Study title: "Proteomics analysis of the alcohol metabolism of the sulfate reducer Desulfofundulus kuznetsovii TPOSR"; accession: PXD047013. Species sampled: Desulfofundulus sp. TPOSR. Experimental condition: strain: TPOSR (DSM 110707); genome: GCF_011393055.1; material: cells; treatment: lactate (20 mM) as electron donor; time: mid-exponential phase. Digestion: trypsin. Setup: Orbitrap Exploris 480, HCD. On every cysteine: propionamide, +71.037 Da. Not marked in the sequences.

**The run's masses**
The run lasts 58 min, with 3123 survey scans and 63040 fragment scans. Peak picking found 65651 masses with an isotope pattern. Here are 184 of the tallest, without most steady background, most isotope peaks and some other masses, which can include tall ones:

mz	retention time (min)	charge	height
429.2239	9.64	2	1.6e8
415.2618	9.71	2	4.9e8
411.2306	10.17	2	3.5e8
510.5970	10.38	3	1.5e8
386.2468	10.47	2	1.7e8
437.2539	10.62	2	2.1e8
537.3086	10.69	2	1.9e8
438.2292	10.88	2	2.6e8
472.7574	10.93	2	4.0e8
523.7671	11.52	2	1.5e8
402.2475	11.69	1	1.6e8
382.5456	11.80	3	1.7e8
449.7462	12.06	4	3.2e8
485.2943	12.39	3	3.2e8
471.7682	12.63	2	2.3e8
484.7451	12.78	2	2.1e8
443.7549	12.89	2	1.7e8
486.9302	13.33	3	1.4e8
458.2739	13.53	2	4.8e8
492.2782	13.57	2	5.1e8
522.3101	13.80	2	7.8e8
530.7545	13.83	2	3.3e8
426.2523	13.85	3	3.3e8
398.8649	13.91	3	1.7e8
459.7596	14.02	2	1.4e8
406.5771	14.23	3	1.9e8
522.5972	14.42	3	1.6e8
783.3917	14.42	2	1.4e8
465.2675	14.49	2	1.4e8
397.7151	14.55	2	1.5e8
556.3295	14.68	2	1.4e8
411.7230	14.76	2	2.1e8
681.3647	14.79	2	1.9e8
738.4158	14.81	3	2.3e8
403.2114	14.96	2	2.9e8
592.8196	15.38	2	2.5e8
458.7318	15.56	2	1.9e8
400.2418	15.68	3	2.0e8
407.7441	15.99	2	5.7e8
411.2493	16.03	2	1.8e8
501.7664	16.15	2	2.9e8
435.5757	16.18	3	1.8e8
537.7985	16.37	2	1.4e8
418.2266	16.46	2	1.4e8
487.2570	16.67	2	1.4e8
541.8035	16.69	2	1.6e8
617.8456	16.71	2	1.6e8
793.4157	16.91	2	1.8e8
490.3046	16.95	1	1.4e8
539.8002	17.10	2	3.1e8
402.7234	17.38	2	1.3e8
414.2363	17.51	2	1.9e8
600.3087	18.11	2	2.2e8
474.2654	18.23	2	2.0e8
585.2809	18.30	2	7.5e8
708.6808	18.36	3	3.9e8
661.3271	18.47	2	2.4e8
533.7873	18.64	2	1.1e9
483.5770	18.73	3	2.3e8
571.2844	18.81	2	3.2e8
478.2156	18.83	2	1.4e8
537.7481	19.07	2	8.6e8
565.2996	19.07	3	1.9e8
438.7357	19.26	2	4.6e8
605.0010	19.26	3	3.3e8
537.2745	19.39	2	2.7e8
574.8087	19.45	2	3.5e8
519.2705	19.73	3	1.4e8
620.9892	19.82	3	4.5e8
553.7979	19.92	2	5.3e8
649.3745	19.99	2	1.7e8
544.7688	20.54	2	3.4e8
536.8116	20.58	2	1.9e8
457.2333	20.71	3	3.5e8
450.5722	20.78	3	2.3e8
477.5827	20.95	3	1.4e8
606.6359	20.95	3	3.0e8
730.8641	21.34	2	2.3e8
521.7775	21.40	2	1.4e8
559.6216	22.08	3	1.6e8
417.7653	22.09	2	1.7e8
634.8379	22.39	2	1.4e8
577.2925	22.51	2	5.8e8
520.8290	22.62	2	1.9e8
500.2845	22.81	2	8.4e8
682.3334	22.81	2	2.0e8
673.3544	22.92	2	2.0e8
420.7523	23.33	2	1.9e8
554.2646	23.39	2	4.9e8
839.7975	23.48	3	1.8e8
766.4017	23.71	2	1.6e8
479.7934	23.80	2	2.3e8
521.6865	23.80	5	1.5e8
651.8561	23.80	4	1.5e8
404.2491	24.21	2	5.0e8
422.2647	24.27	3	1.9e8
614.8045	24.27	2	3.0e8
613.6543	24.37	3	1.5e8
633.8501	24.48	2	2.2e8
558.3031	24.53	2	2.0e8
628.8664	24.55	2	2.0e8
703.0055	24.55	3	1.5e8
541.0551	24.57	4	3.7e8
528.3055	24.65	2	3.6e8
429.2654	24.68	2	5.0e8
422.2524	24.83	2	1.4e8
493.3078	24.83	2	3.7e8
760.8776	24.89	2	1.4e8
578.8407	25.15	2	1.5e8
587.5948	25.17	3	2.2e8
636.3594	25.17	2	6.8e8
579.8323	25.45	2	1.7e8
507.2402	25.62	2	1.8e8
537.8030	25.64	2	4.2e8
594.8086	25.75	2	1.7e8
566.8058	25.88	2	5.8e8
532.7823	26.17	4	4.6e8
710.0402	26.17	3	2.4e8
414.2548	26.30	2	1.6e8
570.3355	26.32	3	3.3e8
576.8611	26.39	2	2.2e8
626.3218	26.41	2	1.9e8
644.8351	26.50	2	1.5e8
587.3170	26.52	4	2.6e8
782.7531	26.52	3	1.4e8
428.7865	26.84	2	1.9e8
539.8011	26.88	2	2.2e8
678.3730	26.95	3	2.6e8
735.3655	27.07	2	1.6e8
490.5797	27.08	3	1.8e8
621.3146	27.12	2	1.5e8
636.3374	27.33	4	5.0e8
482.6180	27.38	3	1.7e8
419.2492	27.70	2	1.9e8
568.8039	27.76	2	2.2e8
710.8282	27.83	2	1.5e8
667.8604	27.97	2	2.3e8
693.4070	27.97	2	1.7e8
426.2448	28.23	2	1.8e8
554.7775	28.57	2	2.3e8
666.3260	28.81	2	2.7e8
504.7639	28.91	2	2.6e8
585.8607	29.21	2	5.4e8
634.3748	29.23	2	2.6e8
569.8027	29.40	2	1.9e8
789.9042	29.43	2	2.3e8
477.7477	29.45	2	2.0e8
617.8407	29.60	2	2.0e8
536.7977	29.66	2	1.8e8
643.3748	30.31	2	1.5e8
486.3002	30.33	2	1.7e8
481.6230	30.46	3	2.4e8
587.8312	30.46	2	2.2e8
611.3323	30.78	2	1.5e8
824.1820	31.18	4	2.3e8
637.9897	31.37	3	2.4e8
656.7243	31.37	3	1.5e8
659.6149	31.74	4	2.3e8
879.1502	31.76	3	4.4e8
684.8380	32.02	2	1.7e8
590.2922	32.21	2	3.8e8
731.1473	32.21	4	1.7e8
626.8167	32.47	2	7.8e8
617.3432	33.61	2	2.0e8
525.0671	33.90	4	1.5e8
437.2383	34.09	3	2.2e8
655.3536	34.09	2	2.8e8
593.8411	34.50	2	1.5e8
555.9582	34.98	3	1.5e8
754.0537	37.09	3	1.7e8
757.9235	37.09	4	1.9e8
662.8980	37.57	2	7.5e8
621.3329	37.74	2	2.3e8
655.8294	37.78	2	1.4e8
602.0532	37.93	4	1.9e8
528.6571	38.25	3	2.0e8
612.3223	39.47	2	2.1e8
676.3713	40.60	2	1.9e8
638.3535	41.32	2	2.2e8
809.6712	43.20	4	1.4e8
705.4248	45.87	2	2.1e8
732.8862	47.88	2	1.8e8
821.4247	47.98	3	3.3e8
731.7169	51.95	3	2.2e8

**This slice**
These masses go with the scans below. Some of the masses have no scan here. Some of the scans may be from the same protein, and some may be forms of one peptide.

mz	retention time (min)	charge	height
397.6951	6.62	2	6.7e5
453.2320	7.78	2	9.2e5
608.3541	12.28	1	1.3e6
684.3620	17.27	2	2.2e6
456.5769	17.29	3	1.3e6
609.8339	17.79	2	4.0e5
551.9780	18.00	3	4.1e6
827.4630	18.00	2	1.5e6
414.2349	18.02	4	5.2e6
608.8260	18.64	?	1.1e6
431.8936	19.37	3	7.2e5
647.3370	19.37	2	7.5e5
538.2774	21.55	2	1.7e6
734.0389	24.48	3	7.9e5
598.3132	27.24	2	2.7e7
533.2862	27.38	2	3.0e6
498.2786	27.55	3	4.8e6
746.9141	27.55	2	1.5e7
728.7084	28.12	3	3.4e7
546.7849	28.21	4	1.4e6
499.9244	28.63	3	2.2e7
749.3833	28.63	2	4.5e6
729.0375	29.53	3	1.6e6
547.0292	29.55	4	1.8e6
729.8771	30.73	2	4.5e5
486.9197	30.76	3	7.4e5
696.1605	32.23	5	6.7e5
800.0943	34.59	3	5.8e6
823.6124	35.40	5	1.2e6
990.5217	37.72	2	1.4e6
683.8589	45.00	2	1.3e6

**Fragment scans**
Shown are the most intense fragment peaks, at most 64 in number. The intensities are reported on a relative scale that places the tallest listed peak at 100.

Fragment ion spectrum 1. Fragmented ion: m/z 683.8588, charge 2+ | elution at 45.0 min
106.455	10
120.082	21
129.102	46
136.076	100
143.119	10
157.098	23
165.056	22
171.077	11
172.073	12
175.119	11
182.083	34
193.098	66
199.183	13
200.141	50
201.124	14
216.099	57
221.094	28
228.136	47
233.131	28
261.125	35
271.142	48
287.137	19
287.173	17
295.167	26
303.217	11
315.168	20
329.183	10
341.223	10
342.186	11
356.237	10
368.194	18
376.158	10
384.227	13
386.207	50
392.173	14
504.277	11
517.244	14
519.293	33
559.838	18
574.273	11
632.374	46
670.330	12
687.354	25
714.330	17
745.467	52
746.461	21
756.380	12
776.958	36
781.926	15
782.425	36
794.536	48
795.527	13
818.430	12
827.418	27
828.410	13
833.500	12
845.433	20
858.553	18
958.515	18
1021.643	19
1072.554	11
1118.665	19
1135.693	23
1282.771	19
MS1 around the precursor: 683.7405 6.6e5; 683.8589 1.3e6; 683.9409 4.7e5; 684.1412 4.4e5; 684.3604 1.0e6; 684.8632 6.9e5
Best match: SGAVAMGLSAINLY (confidence 99%)
Fragment assignments: Imm-Y 136.076, y1 182.083, b3 216.099, internal-GAV 228.136, a4 287.173, y2 295.167, b4 315.168, internal-GLSA 329.183, internal-INL 341.223, b5-H2O 368.194, b5 386.207, b6 517.244, b7 574.273, b8 687.354, b9-H2O 756.380, b10-H2O 827.418, b10 845.433, b11 958.515, b12 1072.554

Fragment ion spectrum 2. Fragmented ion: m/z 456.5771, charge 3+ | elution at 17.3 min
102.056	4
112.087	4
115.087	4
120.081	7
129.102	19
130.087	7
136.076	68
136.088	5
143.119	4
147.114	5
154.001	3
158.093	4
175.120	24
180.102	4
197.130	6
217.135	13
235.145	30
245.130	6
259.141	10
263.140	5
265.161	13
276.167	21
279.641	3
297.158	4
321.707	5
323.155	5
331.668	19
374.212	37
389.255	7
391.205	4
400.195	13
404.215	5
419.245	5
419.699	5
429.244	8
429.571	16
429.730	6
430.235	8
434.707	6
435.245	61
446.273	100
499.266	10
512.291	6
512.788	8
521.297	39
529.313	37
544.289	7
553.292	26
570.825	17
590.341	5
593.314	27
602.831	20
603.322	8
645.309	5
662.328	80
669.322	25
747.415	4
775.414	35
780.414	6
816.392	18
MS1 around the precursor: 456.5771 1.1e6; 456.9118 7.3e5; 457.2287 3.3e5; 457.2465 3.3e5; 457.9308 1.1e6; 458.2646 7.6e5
Best match: YVRQDLM[Oxidation]GITR (confidence 99%)
Fragment assignments: Imm-R-NH3 112.087, Imm-Y 136.076, y1-NH3 158.093, y1 175.120, a2 235.145, b2-H2O 245.130, y2-NH3 259.141, b2 263.140, y5-CH4SO++ 265.161, y2 276.167, y5++ 297.158, b5-NH3++ 323.155, b5++ 331.668, y3 389.255, internal-RQD 400.195, b3 419.245, y4-NH3 429.244, parent-CH4SO+++ 435.245, y4 446.273, internal-VRQD 499.266, y9-CH4SO++ 521.297, y5-CH4SO 529.313, y9-H2O++ 544.289, y9++ 553.292, y5 593.314, y10++ 602.831, b5-NH3 645.309, b5 662.328, a6 747.415, b6 775.414

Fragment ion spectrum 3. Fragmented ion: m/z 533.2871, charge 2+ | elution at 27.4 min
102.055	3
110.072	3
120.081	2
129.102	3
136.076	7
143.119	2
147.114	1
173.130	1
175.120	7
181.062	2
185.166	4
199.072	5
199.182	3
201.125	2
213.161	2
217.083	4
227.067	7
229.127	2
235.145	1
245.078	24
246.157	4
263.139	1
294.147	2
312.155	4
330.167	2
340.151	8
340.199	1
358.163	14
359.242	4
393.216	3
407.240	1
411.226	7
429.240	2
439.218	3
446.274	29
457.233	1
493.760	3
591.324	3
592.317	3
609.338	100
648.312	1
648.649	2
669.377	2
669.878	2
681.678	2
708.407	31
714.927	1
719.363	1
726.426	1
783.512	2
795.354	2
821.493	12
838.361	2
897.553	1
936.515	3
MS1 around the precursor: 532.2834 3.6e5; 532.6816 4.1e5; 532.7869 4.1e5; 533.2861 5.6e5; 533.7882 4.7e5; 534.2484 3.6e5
Best match: EDLVYSIAR (confidence 99%)
Fragment assignments: a1 102.055, Imm-Y 136.076, internal-SI-CO 173.130, y1 175.120, internal-LV-CO 185.166, internal-SI 201.125, internal-LV 213.161, a2 217.083, b2-H2O 227.067, internal-VY-CO 235.145, b2 245.078, y2 246.157, internal-VY 263.139, a3 330.167, b3-H2O 340.151, b3 358.163, y3 359.242, b4-H2O 439.218, y4 446.274, b4 457.233, y5-H2O 591.324, y5-NH3 592.317, y5 609.338, y6 708.407, y7 821.493, y8 936.515

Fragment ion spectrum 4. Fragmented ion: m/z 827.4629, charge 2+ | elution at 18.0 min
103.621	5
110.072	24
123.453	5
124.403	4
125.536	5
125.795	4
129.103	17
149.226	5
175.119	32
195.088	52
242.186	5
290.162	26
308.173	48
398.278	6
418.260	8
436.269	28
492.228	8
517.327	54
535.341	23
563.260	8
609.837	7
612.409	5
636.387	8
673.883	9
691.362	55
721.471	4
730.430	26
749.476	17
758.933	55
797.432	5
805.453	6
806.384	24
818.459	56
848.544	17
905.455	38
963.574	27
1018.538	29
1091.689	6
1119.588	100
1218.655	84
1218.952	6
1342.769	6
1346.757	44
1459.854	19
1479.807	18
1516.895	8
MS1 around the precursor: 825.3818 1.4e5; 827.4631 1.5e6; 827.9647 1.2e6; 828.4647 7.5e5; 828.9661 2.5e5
Best match: HGLKVTLVDKAAMDR (confidence 99%)
Fragment assignments: Imm-H 110.072, y1 175.119, b2 195.088, internal-LK 242.186, b3-H2O 290.162, b3 308.173, internal-GLKV 398.278, b4-H2O 418.260, b4 436.269, y4 492.228, b5-H2O 517.327, b5 535.341, y5 563.260, y11++ 609.837, b6 636.387, y12++ 673.883, y6 691.362, a7 721.471, y13++ 730.430, b7 749.476, y14++ 758.933, y7 806.384, parent-H2O++ 818.459, b8 848.544, y8 905.455, b9 963.574, y9 1018.538, y10 1119.588, y11 1218.655, y12 1346.757, y13 1459.854, b14 1479.807

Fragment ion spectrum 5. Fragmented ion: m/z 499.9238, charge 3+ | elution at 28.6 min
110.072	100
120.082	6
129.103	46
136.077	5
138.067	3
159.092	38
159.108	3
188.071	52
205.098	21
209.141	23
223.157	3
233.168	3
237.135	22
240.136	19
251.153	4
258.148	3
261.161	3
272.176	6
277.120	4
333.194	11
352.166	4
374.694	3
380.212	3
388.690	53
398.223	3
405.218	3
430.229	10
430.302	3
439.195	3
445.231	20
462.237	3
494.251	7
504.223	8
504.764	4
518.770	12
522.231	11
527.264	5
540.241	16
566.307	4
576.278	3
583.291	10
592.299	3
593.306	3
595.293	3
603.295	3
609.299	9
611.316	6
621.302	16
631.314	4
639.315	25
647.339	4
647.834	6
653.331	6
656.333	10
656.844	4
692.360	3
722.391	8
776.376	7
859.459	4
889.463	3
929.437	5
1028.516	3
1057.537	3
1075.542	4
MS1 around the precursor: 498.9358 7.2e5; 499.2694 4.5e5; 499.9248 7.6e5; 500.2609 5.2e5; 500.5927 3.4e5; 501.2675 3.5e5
Best match: HVDSTVHLFEKW (confidence 99%)
Fragment assignments: Imm-H 110.072, Imm-F 120.082, Imm-W 159.092, y1 205.098, a2 209.141, internal-HL-CO 223.157, internal-LF-CO 233.168, b2 237.135, internal-EK-H2O 240.136, internal-HL 251.153, internal-EK 258.148, internal-LF 261.161, internal-FE 277.120, y2 333.194, b3 352.166, b7++ 388.690, internal-HLF 398.223, internal-FEK 405.218, y6++ 430.229, b4 439.195, b8++ 445.231, y3 462.237, parent-NH3+++ 494.251, b9++ 518.770, b5-H2O 522.231, internal-HLFE 527.264, b5 540.241, b10++ 583.291, y4 609.299, a6 611.316, b6-H2O 621.302, y10++ 631.314, b6 639.315, b11++ 647.339, b11++ 13C 647.834, y5 722.391, b7 776.376, y6 859.459, b8 889.463

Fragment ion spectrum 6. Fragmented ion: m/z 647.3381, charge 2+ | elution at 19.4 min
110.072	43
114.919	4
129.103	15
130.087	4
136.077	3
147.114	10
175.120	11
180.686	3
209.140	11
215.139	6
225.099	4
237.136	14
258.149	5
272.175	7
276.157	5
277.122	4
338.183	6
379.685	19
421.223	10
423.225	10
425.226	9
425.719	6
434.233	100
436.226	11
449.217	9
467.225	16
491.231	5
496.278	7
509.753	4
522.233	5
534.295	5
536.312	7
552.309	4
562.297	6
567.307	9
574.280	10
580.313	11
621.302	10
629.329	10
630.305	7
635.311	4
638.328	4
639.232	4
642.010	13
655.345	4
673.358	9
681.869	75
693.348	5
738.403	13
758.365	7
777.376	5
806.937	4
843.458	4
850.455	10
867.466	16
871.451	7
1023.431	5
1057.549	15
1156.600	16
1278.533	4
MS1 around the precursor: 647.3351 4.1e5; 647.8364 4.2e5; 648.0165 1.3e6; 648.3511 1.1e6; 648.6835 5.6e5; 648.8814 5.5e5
Best match: HVDST[Dehydrated]VHLFEK (confidence 40%); HVD[Dehydrated]STVHLFEK (confidence 25%); HVDS[Dehydrated]TVHLFEK (confidence 25%)
Fragment assignments (first sequence): Imm-H 110.072, y1-H2O 129.103, y1-NH3 130.087, y1 147.114, a2 209.140, b2 237.136, y2-H2O 258.149, y2 276.157, b7++ 379.685, y3 423.225, b8++ 436.226, b5 522.233, y4 536.312, b10++ 574.280, b6 621.302, parent-H2O++ 638.328, b7 758.365, b8 871.451, y9 1057.549, y10 1156.600

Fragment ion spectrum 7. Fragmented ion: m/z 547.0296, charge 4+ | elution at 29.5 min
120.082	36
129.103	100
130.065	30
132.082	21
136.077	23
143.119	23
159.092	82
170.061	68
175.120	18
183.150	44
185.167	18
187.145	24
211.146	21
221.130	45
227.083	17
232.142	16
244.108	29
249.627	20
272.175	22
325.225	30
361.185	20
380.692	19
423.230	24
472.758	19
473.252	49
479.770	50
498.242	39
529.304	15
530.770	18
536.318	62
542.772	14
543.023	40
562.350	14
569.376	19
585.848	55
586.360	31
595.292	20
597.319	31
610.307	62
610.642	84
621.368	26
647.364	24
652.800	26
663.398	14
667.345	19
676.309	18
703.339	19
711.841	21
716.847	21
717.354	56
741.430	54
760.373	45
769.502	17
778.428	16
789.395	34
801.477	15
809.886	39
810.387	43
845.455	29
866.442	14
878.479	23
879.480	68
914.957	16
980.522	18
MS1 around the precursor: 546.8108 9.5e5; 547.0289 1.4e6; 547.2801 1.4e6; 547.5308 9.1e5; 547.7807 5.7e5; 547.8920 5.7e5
Best match: WGLPIWKDEN[Deamidated]GKYVHEGR (confidence 99%)
Fragment assignments: Imm-Y 136.077, Imm-W 159.092, y1 175.120, y2 232.142, b2 244.108, y4++ 249.627, y3 361.185, y6++ 380.692, y8++ 473.252, y4 498.242, y9++ 530.770, parent-NH3++++ 542.772, y10++ 595.292, y5 597.319, y15+++ 610.307, y15+++ 13C 610.642, y11++ 652.800, y12++ 716.847, y6 760.373, y13++ 809.886, y13++ 13C 810.387, y14++ 866.442, y15++ 914.957

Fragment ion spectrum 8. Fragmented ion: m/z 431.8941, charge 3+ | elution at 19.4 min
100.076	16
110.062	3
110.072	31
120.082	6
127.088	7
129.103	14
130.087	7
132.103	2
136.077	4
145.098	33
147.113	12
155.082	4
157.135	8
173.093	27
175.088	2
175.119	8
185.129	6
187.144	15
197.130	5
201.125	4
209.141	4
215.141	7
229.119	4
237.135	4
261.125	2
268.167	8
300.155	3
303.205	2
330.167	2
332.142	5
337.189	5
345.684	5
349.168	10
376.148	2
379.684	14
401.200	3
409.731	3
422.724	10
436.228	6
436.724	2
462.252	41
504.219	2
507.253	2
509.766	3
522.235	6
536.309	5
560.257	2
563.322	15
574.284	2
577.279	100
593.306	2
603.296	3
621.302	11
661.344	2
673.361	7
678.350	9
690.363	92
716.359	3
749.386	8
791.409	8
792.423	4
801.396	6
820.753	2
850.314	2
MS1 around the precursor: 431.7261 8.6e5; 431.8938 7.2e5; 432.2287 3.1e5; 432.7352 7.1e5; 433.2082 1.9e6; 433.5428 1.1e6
Best match: HVDST[Dehydrated]VHLFEK (confidence 40%); HVD[Dehydrated]STVHLFEK (confidence 25%); HVDS[Dehydrated]TVHLFEK (confidence 25%)
Fragment assignments (first sequence): Imm-H 110.072, Imm-F 120.082, y1-H2O 129.103, y1-NH3 130.087, y1 147.113, a2 209.141, b2 237.135, y5++ 337.189, b7++ 379.684, b8++ 436.228, b5-H2O 504.219, b9++ 509.766, b5 522.235, y4 536.309, b10++ 574.284, a6 593.306, b6-H2O 603.296, b6 621.302, y5 673.361

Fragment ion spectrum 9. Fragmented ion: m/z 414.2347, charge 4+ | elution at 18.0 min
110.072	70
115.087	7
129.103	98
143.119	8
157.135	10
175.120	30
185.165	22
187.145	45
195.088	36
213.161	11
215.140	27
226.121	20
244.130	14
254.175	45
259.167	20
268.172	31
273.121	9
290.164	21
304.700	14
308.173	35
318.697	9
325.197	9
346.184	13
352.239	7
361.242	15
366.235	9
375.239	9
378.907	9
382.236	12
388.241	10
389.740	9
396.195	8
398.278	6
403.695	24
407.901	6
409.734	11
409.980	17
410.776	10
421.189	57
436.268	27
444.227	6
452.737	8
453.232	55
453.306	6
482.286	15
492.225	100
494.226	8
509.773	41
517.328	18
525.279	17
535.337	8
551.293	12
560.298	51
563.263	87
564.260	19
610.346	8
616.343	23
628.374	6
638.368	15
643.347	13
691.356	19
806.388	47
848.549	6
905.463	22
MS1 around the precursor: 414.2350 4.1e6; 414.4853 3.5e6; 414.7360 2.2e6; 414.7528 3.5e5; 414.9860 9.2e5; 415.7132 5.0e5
The same neutral mass as scan 4, at another charge and at about the same time. Shared peaks include that scan's b4, b5, y1, y4, y5, y6, y7 and y8.
Best match: HGLKVTLVDKAAMDR (confidence 99%)
Fragment assignments: Imm-H 110.072, y1 175.120, internal-LV-CO 185.165, internal-TL-CO 187.145, b2 195.088, internal-LV 213.161, internal-TL 215.140, internal-DK 244.130, b5-H2O++ 259.167, b5++ 268.172, y2-NH3 273.121, b3-H2O 290.164, b3 308.173, b6++ 318.697, y6++ 346.184, b7-H2O++ 366.235, b7++ 375.239, b11+++ 388.241, internal-GLKV 398.278, y7++ 403.695, parent-H2O++++ 409.734, parent-NH3++++ 409.980, y3 421.189, b4 436.268, y8-H2O++ 444.227, y8++ 453.232, b9++ 482.286, y4 492.225, y9++ 509.773, b5-H2O 517.328, b5 535.337, y10-H2O++ 551.293, y10++ 560.298, y5 563.263, y6 691.356, y7 806.388, y8 905.463

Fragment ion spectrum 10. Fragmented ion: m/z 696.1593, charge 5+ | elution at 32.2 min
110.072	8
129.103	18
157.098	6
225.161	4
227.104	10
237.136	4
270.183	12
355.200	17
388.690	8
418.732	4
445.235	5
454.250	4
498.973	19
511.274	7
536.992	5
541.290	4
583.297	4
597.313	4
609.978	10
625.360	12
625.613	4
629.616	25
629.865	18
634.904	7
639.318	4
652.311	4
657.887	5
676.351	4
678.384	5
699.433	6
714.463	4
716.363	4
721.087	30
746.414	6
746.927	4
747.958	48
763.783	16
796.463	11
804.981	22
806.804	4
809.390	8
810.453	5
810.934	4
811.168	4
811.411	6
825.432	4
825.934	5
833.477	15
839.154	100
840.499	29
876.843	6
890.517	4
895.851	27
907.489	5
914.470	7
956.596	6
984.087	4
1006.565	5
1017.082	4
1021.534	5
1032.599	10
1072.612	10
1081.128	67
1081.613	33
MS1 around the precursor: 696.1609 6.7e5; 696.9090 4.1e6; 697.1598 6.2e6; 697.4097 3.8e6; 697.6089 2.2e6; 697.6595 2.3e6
Compared with scan 5, the neutral mass is about 1979.01 Da heavier. Shared peaks include scan 5's b2, b6, b7++, b8++ and b10++.
Best match: HVDSTVHLFEKWGLPIWKDENGKYVHEGR (confidence 90%)
Fragment assignments: Imm-H 110.072, b2 237.136, b7++ 388.690, b8++ 445.235, b10++ 583.297, y5 597.313, y15+++ 609.978, b6 639.318, y11++ 652.311, y12++ 716.363, y13++ 809.390, b14++ 825.432, b14++ 13C 825.934, y15++ 914.470

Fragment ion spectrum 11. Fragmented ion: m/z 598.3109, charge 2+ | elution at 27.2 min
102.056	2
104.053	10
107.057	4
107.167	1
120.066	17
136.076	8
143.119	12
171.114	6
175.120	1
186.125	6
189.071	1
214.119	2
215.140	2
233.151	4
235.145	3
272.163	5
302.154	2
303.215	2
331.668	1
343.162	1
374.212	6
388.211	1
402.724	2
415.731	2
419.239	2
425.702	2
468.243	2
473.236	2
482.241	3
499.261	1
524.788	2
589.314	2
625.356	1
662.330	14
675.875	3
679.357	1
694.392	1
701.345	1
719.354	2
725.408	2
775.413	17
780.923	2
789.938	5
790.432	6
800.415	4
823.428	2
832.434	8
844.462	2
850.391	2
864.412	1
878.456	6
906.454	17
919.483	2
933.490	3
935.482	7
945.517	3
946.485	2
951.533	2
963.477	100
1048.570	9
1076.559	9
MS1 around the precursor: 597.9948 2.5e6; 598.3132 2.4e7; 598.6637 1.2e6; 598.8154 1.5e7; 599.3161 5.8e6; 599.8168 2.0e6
Relative to scan 2, the neutral mass is about 172.10 Da lighter. The peaks in common include that scan's b3, b5, b5++ and b6.
Best match: YVRQDLMGIT (confidence 99%)
Fragment assignments: y1-H2O 102.056, Imm-M 104.053, y1 120.066, Imm-Y 136.076, internal-GI-CO 143.119, internal-GI 171.114, internal-MG 189.071, y2-H2O 215.140, y2 233.151, a2 235.145, y3-H2O 272.163, internal-LMG 302.154, b5++ 331.668, b6++ 388.211, b3 419.239, b8-H2O++ 473.236, b8++ 482.241, internal-VRQD 499.261, parent-H2O++ 589.314, b5 662.330, b6 775.413, a7 878.456, b7 906.454, y8 933.490, a8 935.482, b8 963.477, a9 1048.570, b9 1076.559

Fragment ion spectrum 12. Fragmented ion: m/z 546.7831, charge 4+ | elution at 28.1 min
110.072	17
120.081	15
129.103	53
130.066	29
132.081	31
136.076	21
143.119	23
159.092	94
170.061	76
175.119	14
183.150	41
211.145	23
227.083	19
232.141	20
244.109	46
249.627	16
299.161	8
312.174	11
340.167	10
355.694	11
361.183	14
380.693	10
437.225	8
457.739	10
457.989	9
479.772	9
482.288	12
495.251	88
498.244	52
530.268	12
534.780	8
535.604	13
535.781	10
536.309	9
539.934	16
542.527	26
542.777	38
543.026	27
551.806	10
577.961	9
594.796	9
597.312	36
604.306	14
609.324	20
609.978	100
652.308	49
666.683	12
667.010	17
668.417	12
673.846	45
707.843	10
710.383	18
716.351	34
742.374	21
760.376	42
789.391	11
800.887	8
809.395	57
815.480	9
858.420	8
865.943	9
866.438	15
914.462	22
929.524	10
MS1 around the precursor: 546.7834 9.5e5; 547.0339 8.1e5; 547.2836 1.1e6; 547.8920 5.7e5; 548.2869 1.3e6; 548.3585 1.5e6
Against scan 7, this peptide measures about 0.99 Da lighter. Shared peaks include that scan's y1, y2, y3, y4, y4++, y5, y6 and y6++. Moved by the same mass, divided by the ion's charge: that scan's y9++ to 530.268, y10++ to 594.796, y11++ to 652.308, y12++ to 716.351, y13++ to 809.395.
Best match: WGLPIWKDENGKYVHEGR (confidence 99%)
Fragment assignments: Imm-H 110.072, Imm-Y 136.076, Imm-W 159.092, y1 175.119, internal-LP-CO 183.150, internal-LP 211.145, y2 232.141, b2 244.109, y4++ 249.627, y5++ 299.161, y3 361.183, y6++ 380.693, y15++++ 457.739, y15++++ 13C 457.989, y4 498.244, y9++ 530.268, y13+++ 539.934, parent-NH3++++ 542.527, parent-NH3++++ 13C 542.777, parent-NH3++++ 13C2 543.026, y10++ 594.796, y5 597.312, y15+++ 609.978, y11++ 652.308, y17+++ 666.683, y12-NH3++ 707.843, y12++ 716.351, y6-H2O 742.374, y6 760.376, y13-NH3++ 800.887, y13++ 809.395, y14++ 865.943, y14++ 13C 866.438, y15++ 914.462
Probably mixed in: VRVLAEFNPMLGHR/3 at m/z 546.97, with y4 482.288, y6 710.383, b7 815.480, b8 929.524

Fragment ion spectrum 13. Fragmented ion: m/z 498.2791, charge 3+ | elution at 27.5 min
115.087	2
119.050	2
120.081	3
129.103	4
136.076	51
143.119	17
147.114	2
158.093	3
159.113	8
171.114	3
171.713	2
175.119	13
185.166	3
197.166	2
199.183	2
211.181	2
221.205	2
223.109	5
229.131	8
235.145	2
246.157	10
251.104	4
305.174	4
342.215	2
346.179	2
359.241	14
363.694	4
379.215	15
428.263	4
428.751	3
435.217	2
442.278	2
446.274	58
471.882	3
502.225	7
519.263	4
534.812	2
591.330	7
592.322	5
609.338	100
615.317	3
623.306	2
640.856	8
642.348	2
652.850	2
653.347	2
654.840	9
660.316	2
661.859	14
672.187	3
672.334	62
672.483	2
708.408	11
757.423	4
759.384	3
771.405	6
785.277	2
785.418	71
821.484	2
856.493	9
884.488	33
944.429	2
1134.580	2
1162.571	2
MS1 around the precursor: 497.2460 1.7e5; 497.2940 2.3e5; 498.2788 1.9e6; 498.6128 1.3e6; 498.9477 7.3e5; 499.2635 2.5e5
Against scan 3, the neutral mass is about 427.26 Da heavier. Shared peaks include that scan's y1, y2, y3, y4, y5, y6 and y7. Moved by the same mass: scan 3's b2 to 672.334 (b6 here), b3 to 785.418 (b7 here), b4 to 884.488 (b8 here).
Best match: GITREDLVYSIAR (confidence 99%)
Fragment assignments: Imm-Y 136.076, a2 143.119, y1-NH3 158.093, b2 171.114, y1 175.119, internal-YS-CO 223.109, y2-NH3 229.131, y2 246.157, internal-YS 251.104, y5++ 305.174, y3-NH3 342.215, y3 359.241, b4 428.263, y4 446.274, internal-TRED 502.225, y5-H2O 591.330, y5 609.338, y11-H2O++ 652.850, y11-NH3++ 653.347, y11++ 661.859, b6 672.334, y6 708.408, a7 757.423, b7 785.418, y7 821.484, a8 856.493, b8 884.488, b10 1134.580

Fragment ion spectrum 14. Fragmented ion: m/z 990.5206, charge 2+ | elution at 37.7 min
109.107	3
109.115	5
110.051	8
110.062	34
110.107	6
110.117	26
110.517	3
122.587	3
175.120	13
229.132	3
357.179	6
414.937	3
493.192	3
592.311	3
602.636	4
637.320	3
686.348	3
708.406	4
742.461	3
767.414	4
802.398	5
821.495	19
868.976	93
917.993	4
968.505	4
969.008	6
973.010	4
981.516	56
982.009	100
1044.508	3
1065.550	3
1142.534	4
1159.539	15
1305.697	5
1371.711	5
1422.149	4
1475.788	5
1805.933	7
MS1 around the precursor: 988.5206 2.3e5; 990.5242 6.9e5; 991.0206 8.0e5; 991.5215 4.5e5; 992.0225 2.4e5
Relative to scan 13, the neutral mass is about 487.21 Da heavier. Shared peaks include scan 13's y1, y6 and y7. Moved by the same mass: scan 13's b6 to 1159.539 (b10 here), b8 to 1371.711 (b12 here).
Best match: QDLMGITREDLVYSIAR (confidence 99%)
Fragment assignments: y1 175.120, y2-NH3 229.132, b3 357.179, y5-NH3 592.311, b12++ 686.348, y6 708.406, b14-H2O++ 802.398, y7 821.495, y15++ 868.976, y16-NH3++ 917.993, parent-H2O++ 981.516, parent-NH3++ 982.009, b9 1044.508, y9 1065.550, b10-NH3 1142.534, b10 1159.539, y11-NH3 1305.697, b12 1371.711, y13-NH3 1475.788, b16 1805.933

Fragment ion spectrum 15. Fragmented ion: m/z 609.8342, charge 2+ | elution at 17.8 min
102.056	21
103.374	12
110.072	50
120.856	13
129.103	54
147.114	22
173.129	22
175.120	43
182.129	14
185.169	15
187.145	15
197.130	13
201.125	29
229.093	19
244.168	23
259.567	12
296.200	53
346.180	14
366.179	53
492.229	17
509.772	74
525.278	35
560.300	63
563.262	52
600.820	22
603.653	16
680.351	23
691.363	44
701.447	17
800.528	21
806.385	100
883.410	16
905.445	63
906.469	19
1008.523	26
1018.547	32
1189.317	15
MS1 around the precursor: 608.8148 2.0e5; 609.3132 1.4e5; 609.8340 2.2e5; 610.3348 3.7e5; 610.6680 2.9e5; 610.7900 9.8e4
Compared with scan 9, the neutral mass is about 435.26 Da lighter. The peaks in common include that scan's y4, y5, y6, y6++, y7, y8, y9++ and y10++.
Best match: VTLVDKAAMDR (confidence 99%)
Fragment assignments: a2 173.129, y1 175.120, b2 201.125, b3-H2O 296.200, y6++ 346.180, y4 492.229, y9++ 509.772, y10++ 560.300, y5 563.262, parent-H2O++ 600.820, y6 691.363, y7 806.385, y8 905.445, y9 1018.547

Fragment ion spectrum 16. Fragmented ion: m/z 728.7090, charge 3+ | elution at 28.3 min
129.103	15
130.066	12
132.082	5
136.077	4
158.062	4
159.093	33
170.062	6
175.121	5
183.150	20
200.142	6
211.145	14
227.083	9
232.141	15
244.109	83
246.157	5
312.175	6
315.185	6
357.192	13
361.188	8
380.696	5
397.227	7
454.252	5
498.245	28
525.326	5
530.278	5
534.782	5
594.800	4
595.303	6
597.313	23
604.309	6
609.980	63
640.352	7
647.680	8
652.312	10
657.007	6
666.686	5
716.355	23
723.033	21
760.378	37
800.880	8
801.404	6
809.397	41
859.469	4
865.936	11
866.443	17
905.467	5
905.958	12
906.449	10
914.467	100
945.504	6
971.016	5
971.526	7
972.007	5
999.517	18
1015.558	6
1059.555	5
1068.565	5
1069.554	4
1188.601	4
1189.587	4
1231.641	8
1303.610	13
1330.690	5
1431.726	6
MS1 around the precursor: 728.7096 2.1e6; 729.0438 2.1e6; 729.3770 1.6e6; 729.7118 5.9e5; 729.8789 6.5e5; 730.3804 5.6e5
Same neutral mass as scan 12, in a different charge state and at about the same time. The peaks in common include scan 12's y10++, y11++, y12++, y13++, y14++, y15++, y15+++ and y17+++.
Best match: WGLPIWKDENGKYVHEGR (confidence 99%)
Fragment assignments: Imm-Y 136.077, Imm-W 159.093, y1 175.121, internal-LP-CO 183.150, internal-LP 211.145, y2 232.141, b2 244.109, internal-WK 315.185, b3 357.192, y3 361.188, y6++ 380.696, internal-PIW 397.227, b4 454.252, y4 498.245, internal-PIWK 525.326, y9++ 530.278, y10++ 594.800, y10++ 13C 595.303, y5 597.313, y15+++ 609.980, internal-PIWKD 640.352, y16+++ 647.680, y11++ 652.312, y17+++ 666.686, y12++ 716.355, parent-NH3+++ 723.033, y6 760.378, y13-NH3++ 800.880, y13++ 809.397, y14++ 865.936, y14++ 13C 866.443, y15-H2O++ 905.467, y15-NH3++ 905.958, y15++ 914.467, y8 945.504, y16++ 971.016, y16++ 13C 971.526, y17++ 999.517, y9 1059.555, y10 1188.601, y11 1303.610, y12 1431.726

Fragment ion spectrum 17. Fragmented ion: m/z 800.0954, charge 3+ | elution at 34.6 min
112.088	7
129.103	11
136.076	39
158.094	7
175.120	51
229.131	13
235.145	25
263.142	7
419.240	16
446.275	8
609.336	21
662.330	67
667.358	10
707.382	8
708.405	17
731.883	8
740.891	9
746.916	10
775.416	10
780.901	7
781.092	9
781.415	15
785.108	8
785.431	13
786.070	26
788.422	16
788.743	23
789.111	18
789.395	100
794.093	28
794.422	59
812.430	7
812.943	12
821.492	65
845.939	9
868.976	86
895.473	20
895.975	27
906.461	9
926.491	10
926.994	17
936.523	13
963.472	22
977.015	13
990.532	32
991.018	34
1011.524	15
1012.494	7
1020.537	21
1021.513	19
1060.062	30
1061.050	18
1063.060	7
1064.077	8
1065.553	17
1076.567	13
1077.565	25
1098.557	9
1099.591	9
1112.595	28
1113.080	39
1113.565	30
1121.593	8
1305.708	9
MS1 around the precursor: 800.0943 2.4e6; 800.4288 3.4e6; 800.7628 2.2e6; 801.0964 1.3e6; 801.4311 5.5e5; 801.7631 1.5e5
Compared with scan 14, the neutral mass is about 418.24 Da heavier. Recurring here: scan 14's y1, y6, y7, y9 and y15++. Shifted by that mass, divided by the ion's charge: scan 14's b3 to 775.416 (b6 here), b12++ to 895.473 (b15++ here).
Best match: YVRQDLMGITREDLVYSIAR (confidence 99%)
Fragment assignments: Imm-R-NH3 112.088, Imm-Y 136.076, y1-NH3 158.094, y1 175.120, y2-NH3 229.131, a2 235.145, b2 263.142, b3 419.240, y4 446.275, y5 609.336, b5 662.330, b11++ 667.358, y6 708.405, b12++ 731.883, y13++ 746.916, b6 775.416, b13++ 789.395, parent-H2O+++ 794.093, parent-NH3+++ 794.422, y14++ 812.430, y7 821.492, b14++ 845.939, y15++ 868.976, b15++ 895.473, b15++ 13C 895.975, b7 906.461, y16++ 926.491, y16++ 13C 926.994, y8 936.523, b8 963.472, b16++ 977.015, y17++ 990.532, b17-H2O++ 1011.524, b17++ 1020.537, y18-NH3++ 1060.062, y9 1065.553, b9 1076.567, b19++ 1112.595, y11-NH3 1305.708

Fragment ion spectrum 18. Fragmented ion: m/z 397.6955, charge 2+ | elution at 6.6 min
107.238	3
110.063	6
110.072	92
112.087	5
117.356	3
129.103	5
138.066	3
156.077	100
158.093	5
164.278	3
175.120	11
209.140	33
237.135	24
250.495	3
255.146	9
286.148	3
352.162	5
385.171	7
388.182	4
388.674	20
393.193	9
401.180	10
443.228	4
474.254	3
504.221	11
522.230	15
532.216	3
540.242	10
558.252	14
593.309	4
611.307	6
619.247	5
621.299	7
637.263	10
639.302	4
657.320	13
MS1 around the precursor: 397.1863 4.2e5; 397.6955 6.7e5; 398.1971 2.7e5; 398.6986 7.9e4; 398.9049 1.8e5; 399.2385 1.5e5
Against scan 5, this peptide measures about 703.37 Da lighter. Recurring here: scan 5's b2, b3, b5 and b6.
Best match: HVDSTVH (confidence 98%)
Fragment assignments: Imm-H 110.072, y1-H2O 138.066, y1 156.077, a2 209.140, b2 237.135, y2 255.146, b3 352.162, y4 443.228, b5-H2O 522.230, b5 540.242, y5 558.252, b6-H2O 621.299, b6 639.302, y6 657.320

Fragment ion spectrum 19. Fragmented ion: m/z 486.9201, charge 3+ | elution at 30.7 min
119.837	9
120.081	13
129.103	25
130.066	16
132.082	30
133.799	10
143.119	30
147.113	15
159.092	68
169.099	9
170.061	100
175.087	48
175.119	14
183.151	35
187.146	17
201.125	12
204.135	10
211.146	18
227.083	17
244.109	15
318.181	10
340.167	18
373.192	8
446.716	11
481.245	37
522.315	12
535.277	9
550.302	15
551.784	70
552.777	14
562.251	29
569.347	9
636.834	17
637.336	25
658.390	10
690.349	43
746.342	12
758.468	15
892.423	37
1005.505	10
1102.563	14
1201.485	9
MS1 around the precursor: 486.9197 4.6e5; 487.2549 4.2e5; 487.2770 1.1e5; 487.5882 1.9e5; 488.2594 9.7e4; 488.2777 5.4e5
Against scan 12, this peptide measures about 725.36 Da lighter. Recurring here: that scan's b2. Shifted by that mass, divided by the ion's charge: scan 12's y13++ to 446.716 (y7++ here), y15++ to 551.784 (y9++ here).
Best match: WGLPIW[Oxidation]KDENGK (confidence 90%)
Fragment assignments: y1-H2O 129.103, y1 147.113, Imm-W 159.092, internal-LP-CO 183.151, y2 204.135, internal-LP 211.146, b2 244.109, y3 318.181, y7++ 446.716, parent-NH3+++ 481.245, y9++ 551.784, y5 562.251, y11++ 636.834, y11++ 13C 637.336, y6 690.349, y7 892.423, y8 1005.505, y9 1102.563

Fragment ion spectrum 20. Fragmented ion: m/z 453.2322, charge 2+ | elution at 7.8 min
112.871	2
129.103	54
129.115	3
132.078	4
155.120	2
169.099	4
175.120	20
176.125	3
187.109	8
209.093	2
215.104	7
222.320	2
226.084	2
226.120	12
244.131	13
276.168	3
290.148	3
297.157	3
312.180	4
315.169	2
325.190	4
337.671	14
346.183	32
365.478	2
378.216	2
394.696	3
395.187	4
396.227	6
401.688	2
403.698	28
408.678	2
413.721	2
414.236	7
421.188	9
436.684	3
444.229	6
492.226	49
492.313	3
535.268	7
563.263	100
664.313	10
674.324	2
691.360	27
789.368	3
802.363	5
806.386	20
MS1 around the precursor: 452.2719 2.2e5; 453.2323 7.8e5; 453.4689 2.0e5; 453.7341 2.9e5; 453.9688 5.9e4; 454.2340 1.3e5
Relative to scan 15, the neutral mass is about 313.20 Da lighter. The peaks in common include that scan's y1, y4, y5, y6, y6++ and y7. Shifted by that mass, divided by the ion's charge: that scan's y10++ to 403.698 (y7++ here).
Best match: VDKAAMDR (confidence 99%)
Fragment assignments: Imm-R 129.115, y1 175.120, y1 13C 176.125, a2 187.109, b2 215.104, internal-DK 244.131, y2 290.148, internal-DKA 315.169, b3-H2O 325.190, y6-NH3++ 337.671, y6++ 346.183, y7-H2O++ 394.696, y7-NH3++ 395.187, b4-H2O 396.227, y7++ 403.698, b4 414.236, y3 421.188, parent-H2O++ 444.229, y4 492.226, y5 563.263, y6 691.360, y7 806.386

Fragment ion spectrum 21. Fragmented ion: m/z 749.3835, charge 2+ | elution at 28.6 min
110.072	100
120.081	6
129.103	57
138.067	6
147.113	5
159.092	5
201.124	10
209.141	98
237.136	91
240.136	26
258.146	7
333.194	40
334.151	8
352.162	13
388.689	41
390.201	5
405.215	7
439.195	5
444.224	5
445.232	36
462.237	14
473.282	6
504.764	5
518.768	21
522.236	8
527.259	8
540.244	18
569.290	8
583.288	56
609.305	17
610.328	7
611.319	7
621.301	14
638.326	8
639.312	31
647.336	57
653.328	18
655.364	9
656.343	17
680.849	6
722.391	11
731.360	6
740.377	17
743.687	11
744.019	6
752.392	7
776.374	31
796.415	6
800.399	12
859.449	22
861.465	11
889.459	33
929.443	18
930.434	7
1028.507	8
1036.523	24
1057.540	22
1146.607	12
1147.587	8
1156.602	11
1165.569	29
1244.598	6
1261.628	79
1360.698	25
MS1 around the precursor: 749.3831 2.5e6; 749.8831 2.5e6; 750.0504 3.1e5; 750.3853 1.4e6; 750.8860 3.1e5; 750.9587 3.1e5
The same neutral mass as scan 5, at another charge and at about the same time. Shared peaks include scan 5's b9++, b10++, b11++, y2, y3, y4, y5 and y6.
Best match: HVDSTVHLFEKW (confidence 99%)
Fragment assignments: Imm-H 110.072, Imm-F 120.081, Imm-W 159.092, internal-TV 201.124, a2 209.141, b2 237.136, internal-EK-H2O 240.136, internal-EK 258.146, y2 333.194, b3-H2O 334.151, b3 352.162, b7++ 388.689, internal-FEK 405.215, b4 439.195, y3-H2O 444.224, b8++ 445.232, y3 462.237, b9++ 518.768, b5-H2O 522.236, b5 540.244, b10++ 583.288, y4 609.305, a6 611.319, b6-H2O 621.301, b11-H2O++ 638.326, b6 639.312, b11++ 647.336, y11++ 680.849, y5 722.391, parent-H2O++ 740.377, b7 776.374, y6 859.449, a8 861.465, b8 889.459, b9 1036.523, y9 1146.607, b10 1165.569, y10-NH3 1244.598, y10 1261.628, y11 1360.698

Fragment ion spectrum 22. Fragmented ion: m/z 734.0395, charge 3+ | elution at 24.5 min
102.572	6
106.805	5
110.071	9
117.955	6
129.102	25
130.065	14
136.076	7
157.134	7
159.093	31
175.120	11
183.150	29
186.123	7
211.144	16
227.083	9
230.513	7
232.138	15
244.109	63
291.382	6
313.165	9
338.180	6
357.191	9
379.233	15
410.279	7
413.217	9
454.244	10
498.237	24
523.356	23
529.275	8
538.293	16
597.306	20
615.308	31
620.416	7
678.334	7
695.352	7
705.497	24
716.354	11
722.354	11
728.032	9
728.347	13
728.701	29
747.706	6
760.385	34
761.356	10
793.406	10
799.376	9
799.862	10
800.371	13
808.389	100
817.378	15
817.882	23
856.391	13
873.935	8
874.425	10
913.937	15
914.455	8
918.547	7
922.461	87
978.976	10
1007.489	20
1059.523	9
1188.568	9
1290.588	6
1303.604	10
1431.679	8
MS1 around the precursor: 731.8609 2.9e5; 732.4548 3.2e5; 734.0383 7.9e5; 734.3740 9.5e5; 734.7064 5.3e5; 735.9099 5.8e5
Relative to scan 16, this peptide measures about 15.99 Da heavier. Shared peaks include scan 16's b4, y1, y2, y4, y5, y6, y11 and y12++. Shifted by that mass, divided by the ion's charge: that scan's y13++ to 817.378, y14++ to 873.935, y15++ to 922.461, y15+++ to 615.308.
Best match: WGLPIW[Oxidation]KDENGKYVHEGR (confidence 90%)
Fragment assignments: Imm-H 110.071, Imm-Y 136.076, Imm-W 159.093, y1 175.120, internal-LP-CO 183.150, internal-GK 186.123, internal-LP 211.144, y2 232.138, b2 244.109, b3 357.191, internal-PIW[Oxidation] 413.217, b4 454.244, y4 498.237, y5 597.306, y15+++ 615.308, y12++ 716.354, parent-H2O+++ 728.032, parent-NH3+++ 728.347, y6 760.385, b13-H2O++ 793.406, y13-H2O++ 808.389, y13++ 817.378, y13++ 13C 817.882, y14++ 873.935, y15-NH3++ 913.937, y15++ 922.461, y9 1059.523, y10 1188.568, y11 1303.604, y12 1431.679

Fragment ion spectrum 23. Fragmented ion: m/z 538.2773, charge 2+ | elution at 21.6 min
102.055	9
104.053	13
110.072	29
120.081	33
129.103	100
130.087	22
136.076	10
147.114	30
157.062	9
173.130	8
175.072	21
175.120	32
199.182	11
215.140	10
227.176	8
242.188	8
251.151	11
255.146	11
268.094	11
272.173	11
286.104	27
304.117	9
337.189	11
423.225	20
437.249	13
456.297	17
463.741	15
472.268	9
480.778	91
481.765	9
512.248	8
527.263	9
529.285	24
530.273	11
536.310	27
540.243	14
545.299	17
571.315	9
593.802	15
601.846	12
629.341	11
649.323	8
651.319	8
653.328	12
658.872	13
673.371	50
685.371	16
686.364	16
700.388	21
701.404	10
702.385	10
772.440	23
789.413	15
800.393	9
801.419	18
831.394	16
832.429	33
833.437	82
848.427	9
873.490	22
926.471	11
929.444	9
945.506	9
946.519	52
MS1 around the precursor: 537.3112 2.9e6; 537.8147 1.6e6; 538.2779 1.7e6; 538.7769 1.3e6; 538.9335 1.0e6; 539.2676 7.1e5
Best match: DSTVHLFEK (confidence 99%)
Fragment assignments: Imm-E 102.055, Imm-H 110.072, Imm-F 120.081, y1-H2O 129.103, y1-NH3 130.087, y1 147.114, a2 175.072, b3-H2O 286.104, b3 304.117, y5++ 337.189, y3 423.225, y7++ 437.249, a5 512.248, internal-HLFE 527.263, y4 536.310, b5 540.243, b6 653.328, y5 673.371, y6 772.440, b7 800.393, y7 873.490, b8 929.444

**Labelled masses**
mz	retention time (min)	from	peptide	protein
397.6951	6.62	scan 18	HVDSTVH	Adenylylsulfate reductase subunit A (A0A1M6L506)
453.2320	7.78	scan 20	VDKAAMDR	Adenylylsulfate reductase subunit A (A0A1M6L506)
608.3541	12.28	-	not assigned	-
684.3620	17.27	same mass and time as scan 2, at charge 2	YVRQDLM[Oxidation]GITR	Adenylylsulfate reductase subunit A (A0A1M6L506)
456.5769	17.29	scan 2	YVRQDLM[Oxidation]GITR	Adenylylsulfate reductase subunit A (A0A1M6L506)
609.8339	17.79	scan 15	VTLVDKAAMDR	Adenylylsulfate reductase subunit A (A0A1M6L506)
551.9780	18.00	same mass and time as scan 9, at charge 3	HGLKVTLVDKAAMDR	Adenylylsulfate reductase subunit A (A0A1M6L506)
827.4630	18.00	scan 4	HGLKVTLVDKAAMDR	Adenylylsulfate reductase subunit A (A0A1M6L506)
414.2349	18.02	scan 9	HGLKVTLVDKAAMDR	Adenylylsulfate reductase subunit A (A0A1M6L506)
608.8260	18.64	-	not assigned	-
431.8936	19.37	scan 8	HVDST[Dehydrated]VHLFEK (site uncertain)	Adenylylsulfate reductase subunit A (A0A1M6L506)
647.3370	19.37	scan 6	HVDST[Dehydrated]VHLFEK (site uncertain)	Adenylylsulfate reductase subunit A (A0A1M6L506)
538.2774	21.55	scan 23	DSTVHLFEK	Adenylylsulfate reductase subunit A (A0A1M6L506)
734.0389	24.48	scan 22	WGLPIW[Oxidation]KDENGKYVHEGR	Adenylylsulfate reductase subunit A (A0A1M6L506)
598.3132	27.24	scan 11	YVRQDLMGIT	Adenylylsulfate reductase subunit A (A0A1M6L506)
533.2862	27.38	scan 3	EDLVYSIAR	Adenylylsulfate reductase subunit A (A0A1M6L506)
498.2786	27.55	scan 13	GITREDLVYSIAR	Adenylylsulfate reductase subunit A (A0A1M6L506)
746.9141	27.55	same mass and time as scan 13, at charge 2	GITREDLVYSIAR	Adenylylsulfate reductase subunit A (A0A1M6L506)
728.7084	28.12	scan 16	WGLPIWKDENGKYVHEGR	Adenylylsulfate reductase subunit A (A0A1M6L506)
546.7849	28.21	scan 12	WGLPIWKDENGKYVHEGR	Adenylylsulfate reductase subunit A (A0A1M6L506)
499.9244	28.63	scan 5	HVDSTVHLFEKW	Adenylylsulfate reductase subunit A (A0A1M6L506)
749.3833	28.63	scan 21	HVDSTVHLFEKW	Adenylylsulfate reductase subunit A (A0A1M6L506)
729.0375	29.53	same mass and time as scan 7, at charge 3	WGLPIWKDEN[Deamidated]GKYVHEGR	Adenylylsulfate reductase subunit A (A0A1M6L506)
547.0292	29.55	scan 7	WGLPIWKDEN[Deamidated]GKYVHEGR	Adenylylsulfate reductase subunit A (A0A1M6L506)
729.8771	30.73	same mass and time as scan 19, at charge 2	WGLPIW[Oxidation]KDENGK	Adenylylsulfate reductase subunit A (A0A1M6L506)
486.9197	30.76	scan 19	WGLPIW[Oxidation]KDENGK	Adenylylsulfate reductase subunit A (A0A1M6L506)
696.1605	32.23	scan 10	HVDSTVHLFEKWGLPIWKDENGKYVHEGR	Adenylylsulfate reductase subunit A (A0A1M6L506)
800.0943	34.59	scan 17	YVRQDLMGITREDLVYSIAR	Adenylylsulfate reductase subunit A (A0A1M6L506)
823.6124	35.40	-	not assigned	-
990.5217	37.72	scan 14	QDLMGITREDLVYSIAR	Adenylylsulfate reductase subunit A (A0A1M6L506)
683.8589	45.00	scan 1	SGAVAMGLSAINLY	Adenylylsulfate reductase subunit A (A0A1M6L506)

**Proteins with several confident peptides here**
- Scans 1, 2, 3, 4, 5, 6, 7, 8, 9, 10, 11, 12, 13, 14, 15, 16, 17, 18, 19, 20, 21, 22 and 23: 17 peptides of Adenylylsulfate reductase subunit A (SAMN02745219_03058, A0A1M6L506, Desulfofundulus thermosubterraneus). These scans cover residues 36-64 and 80-128 of its 627 residues.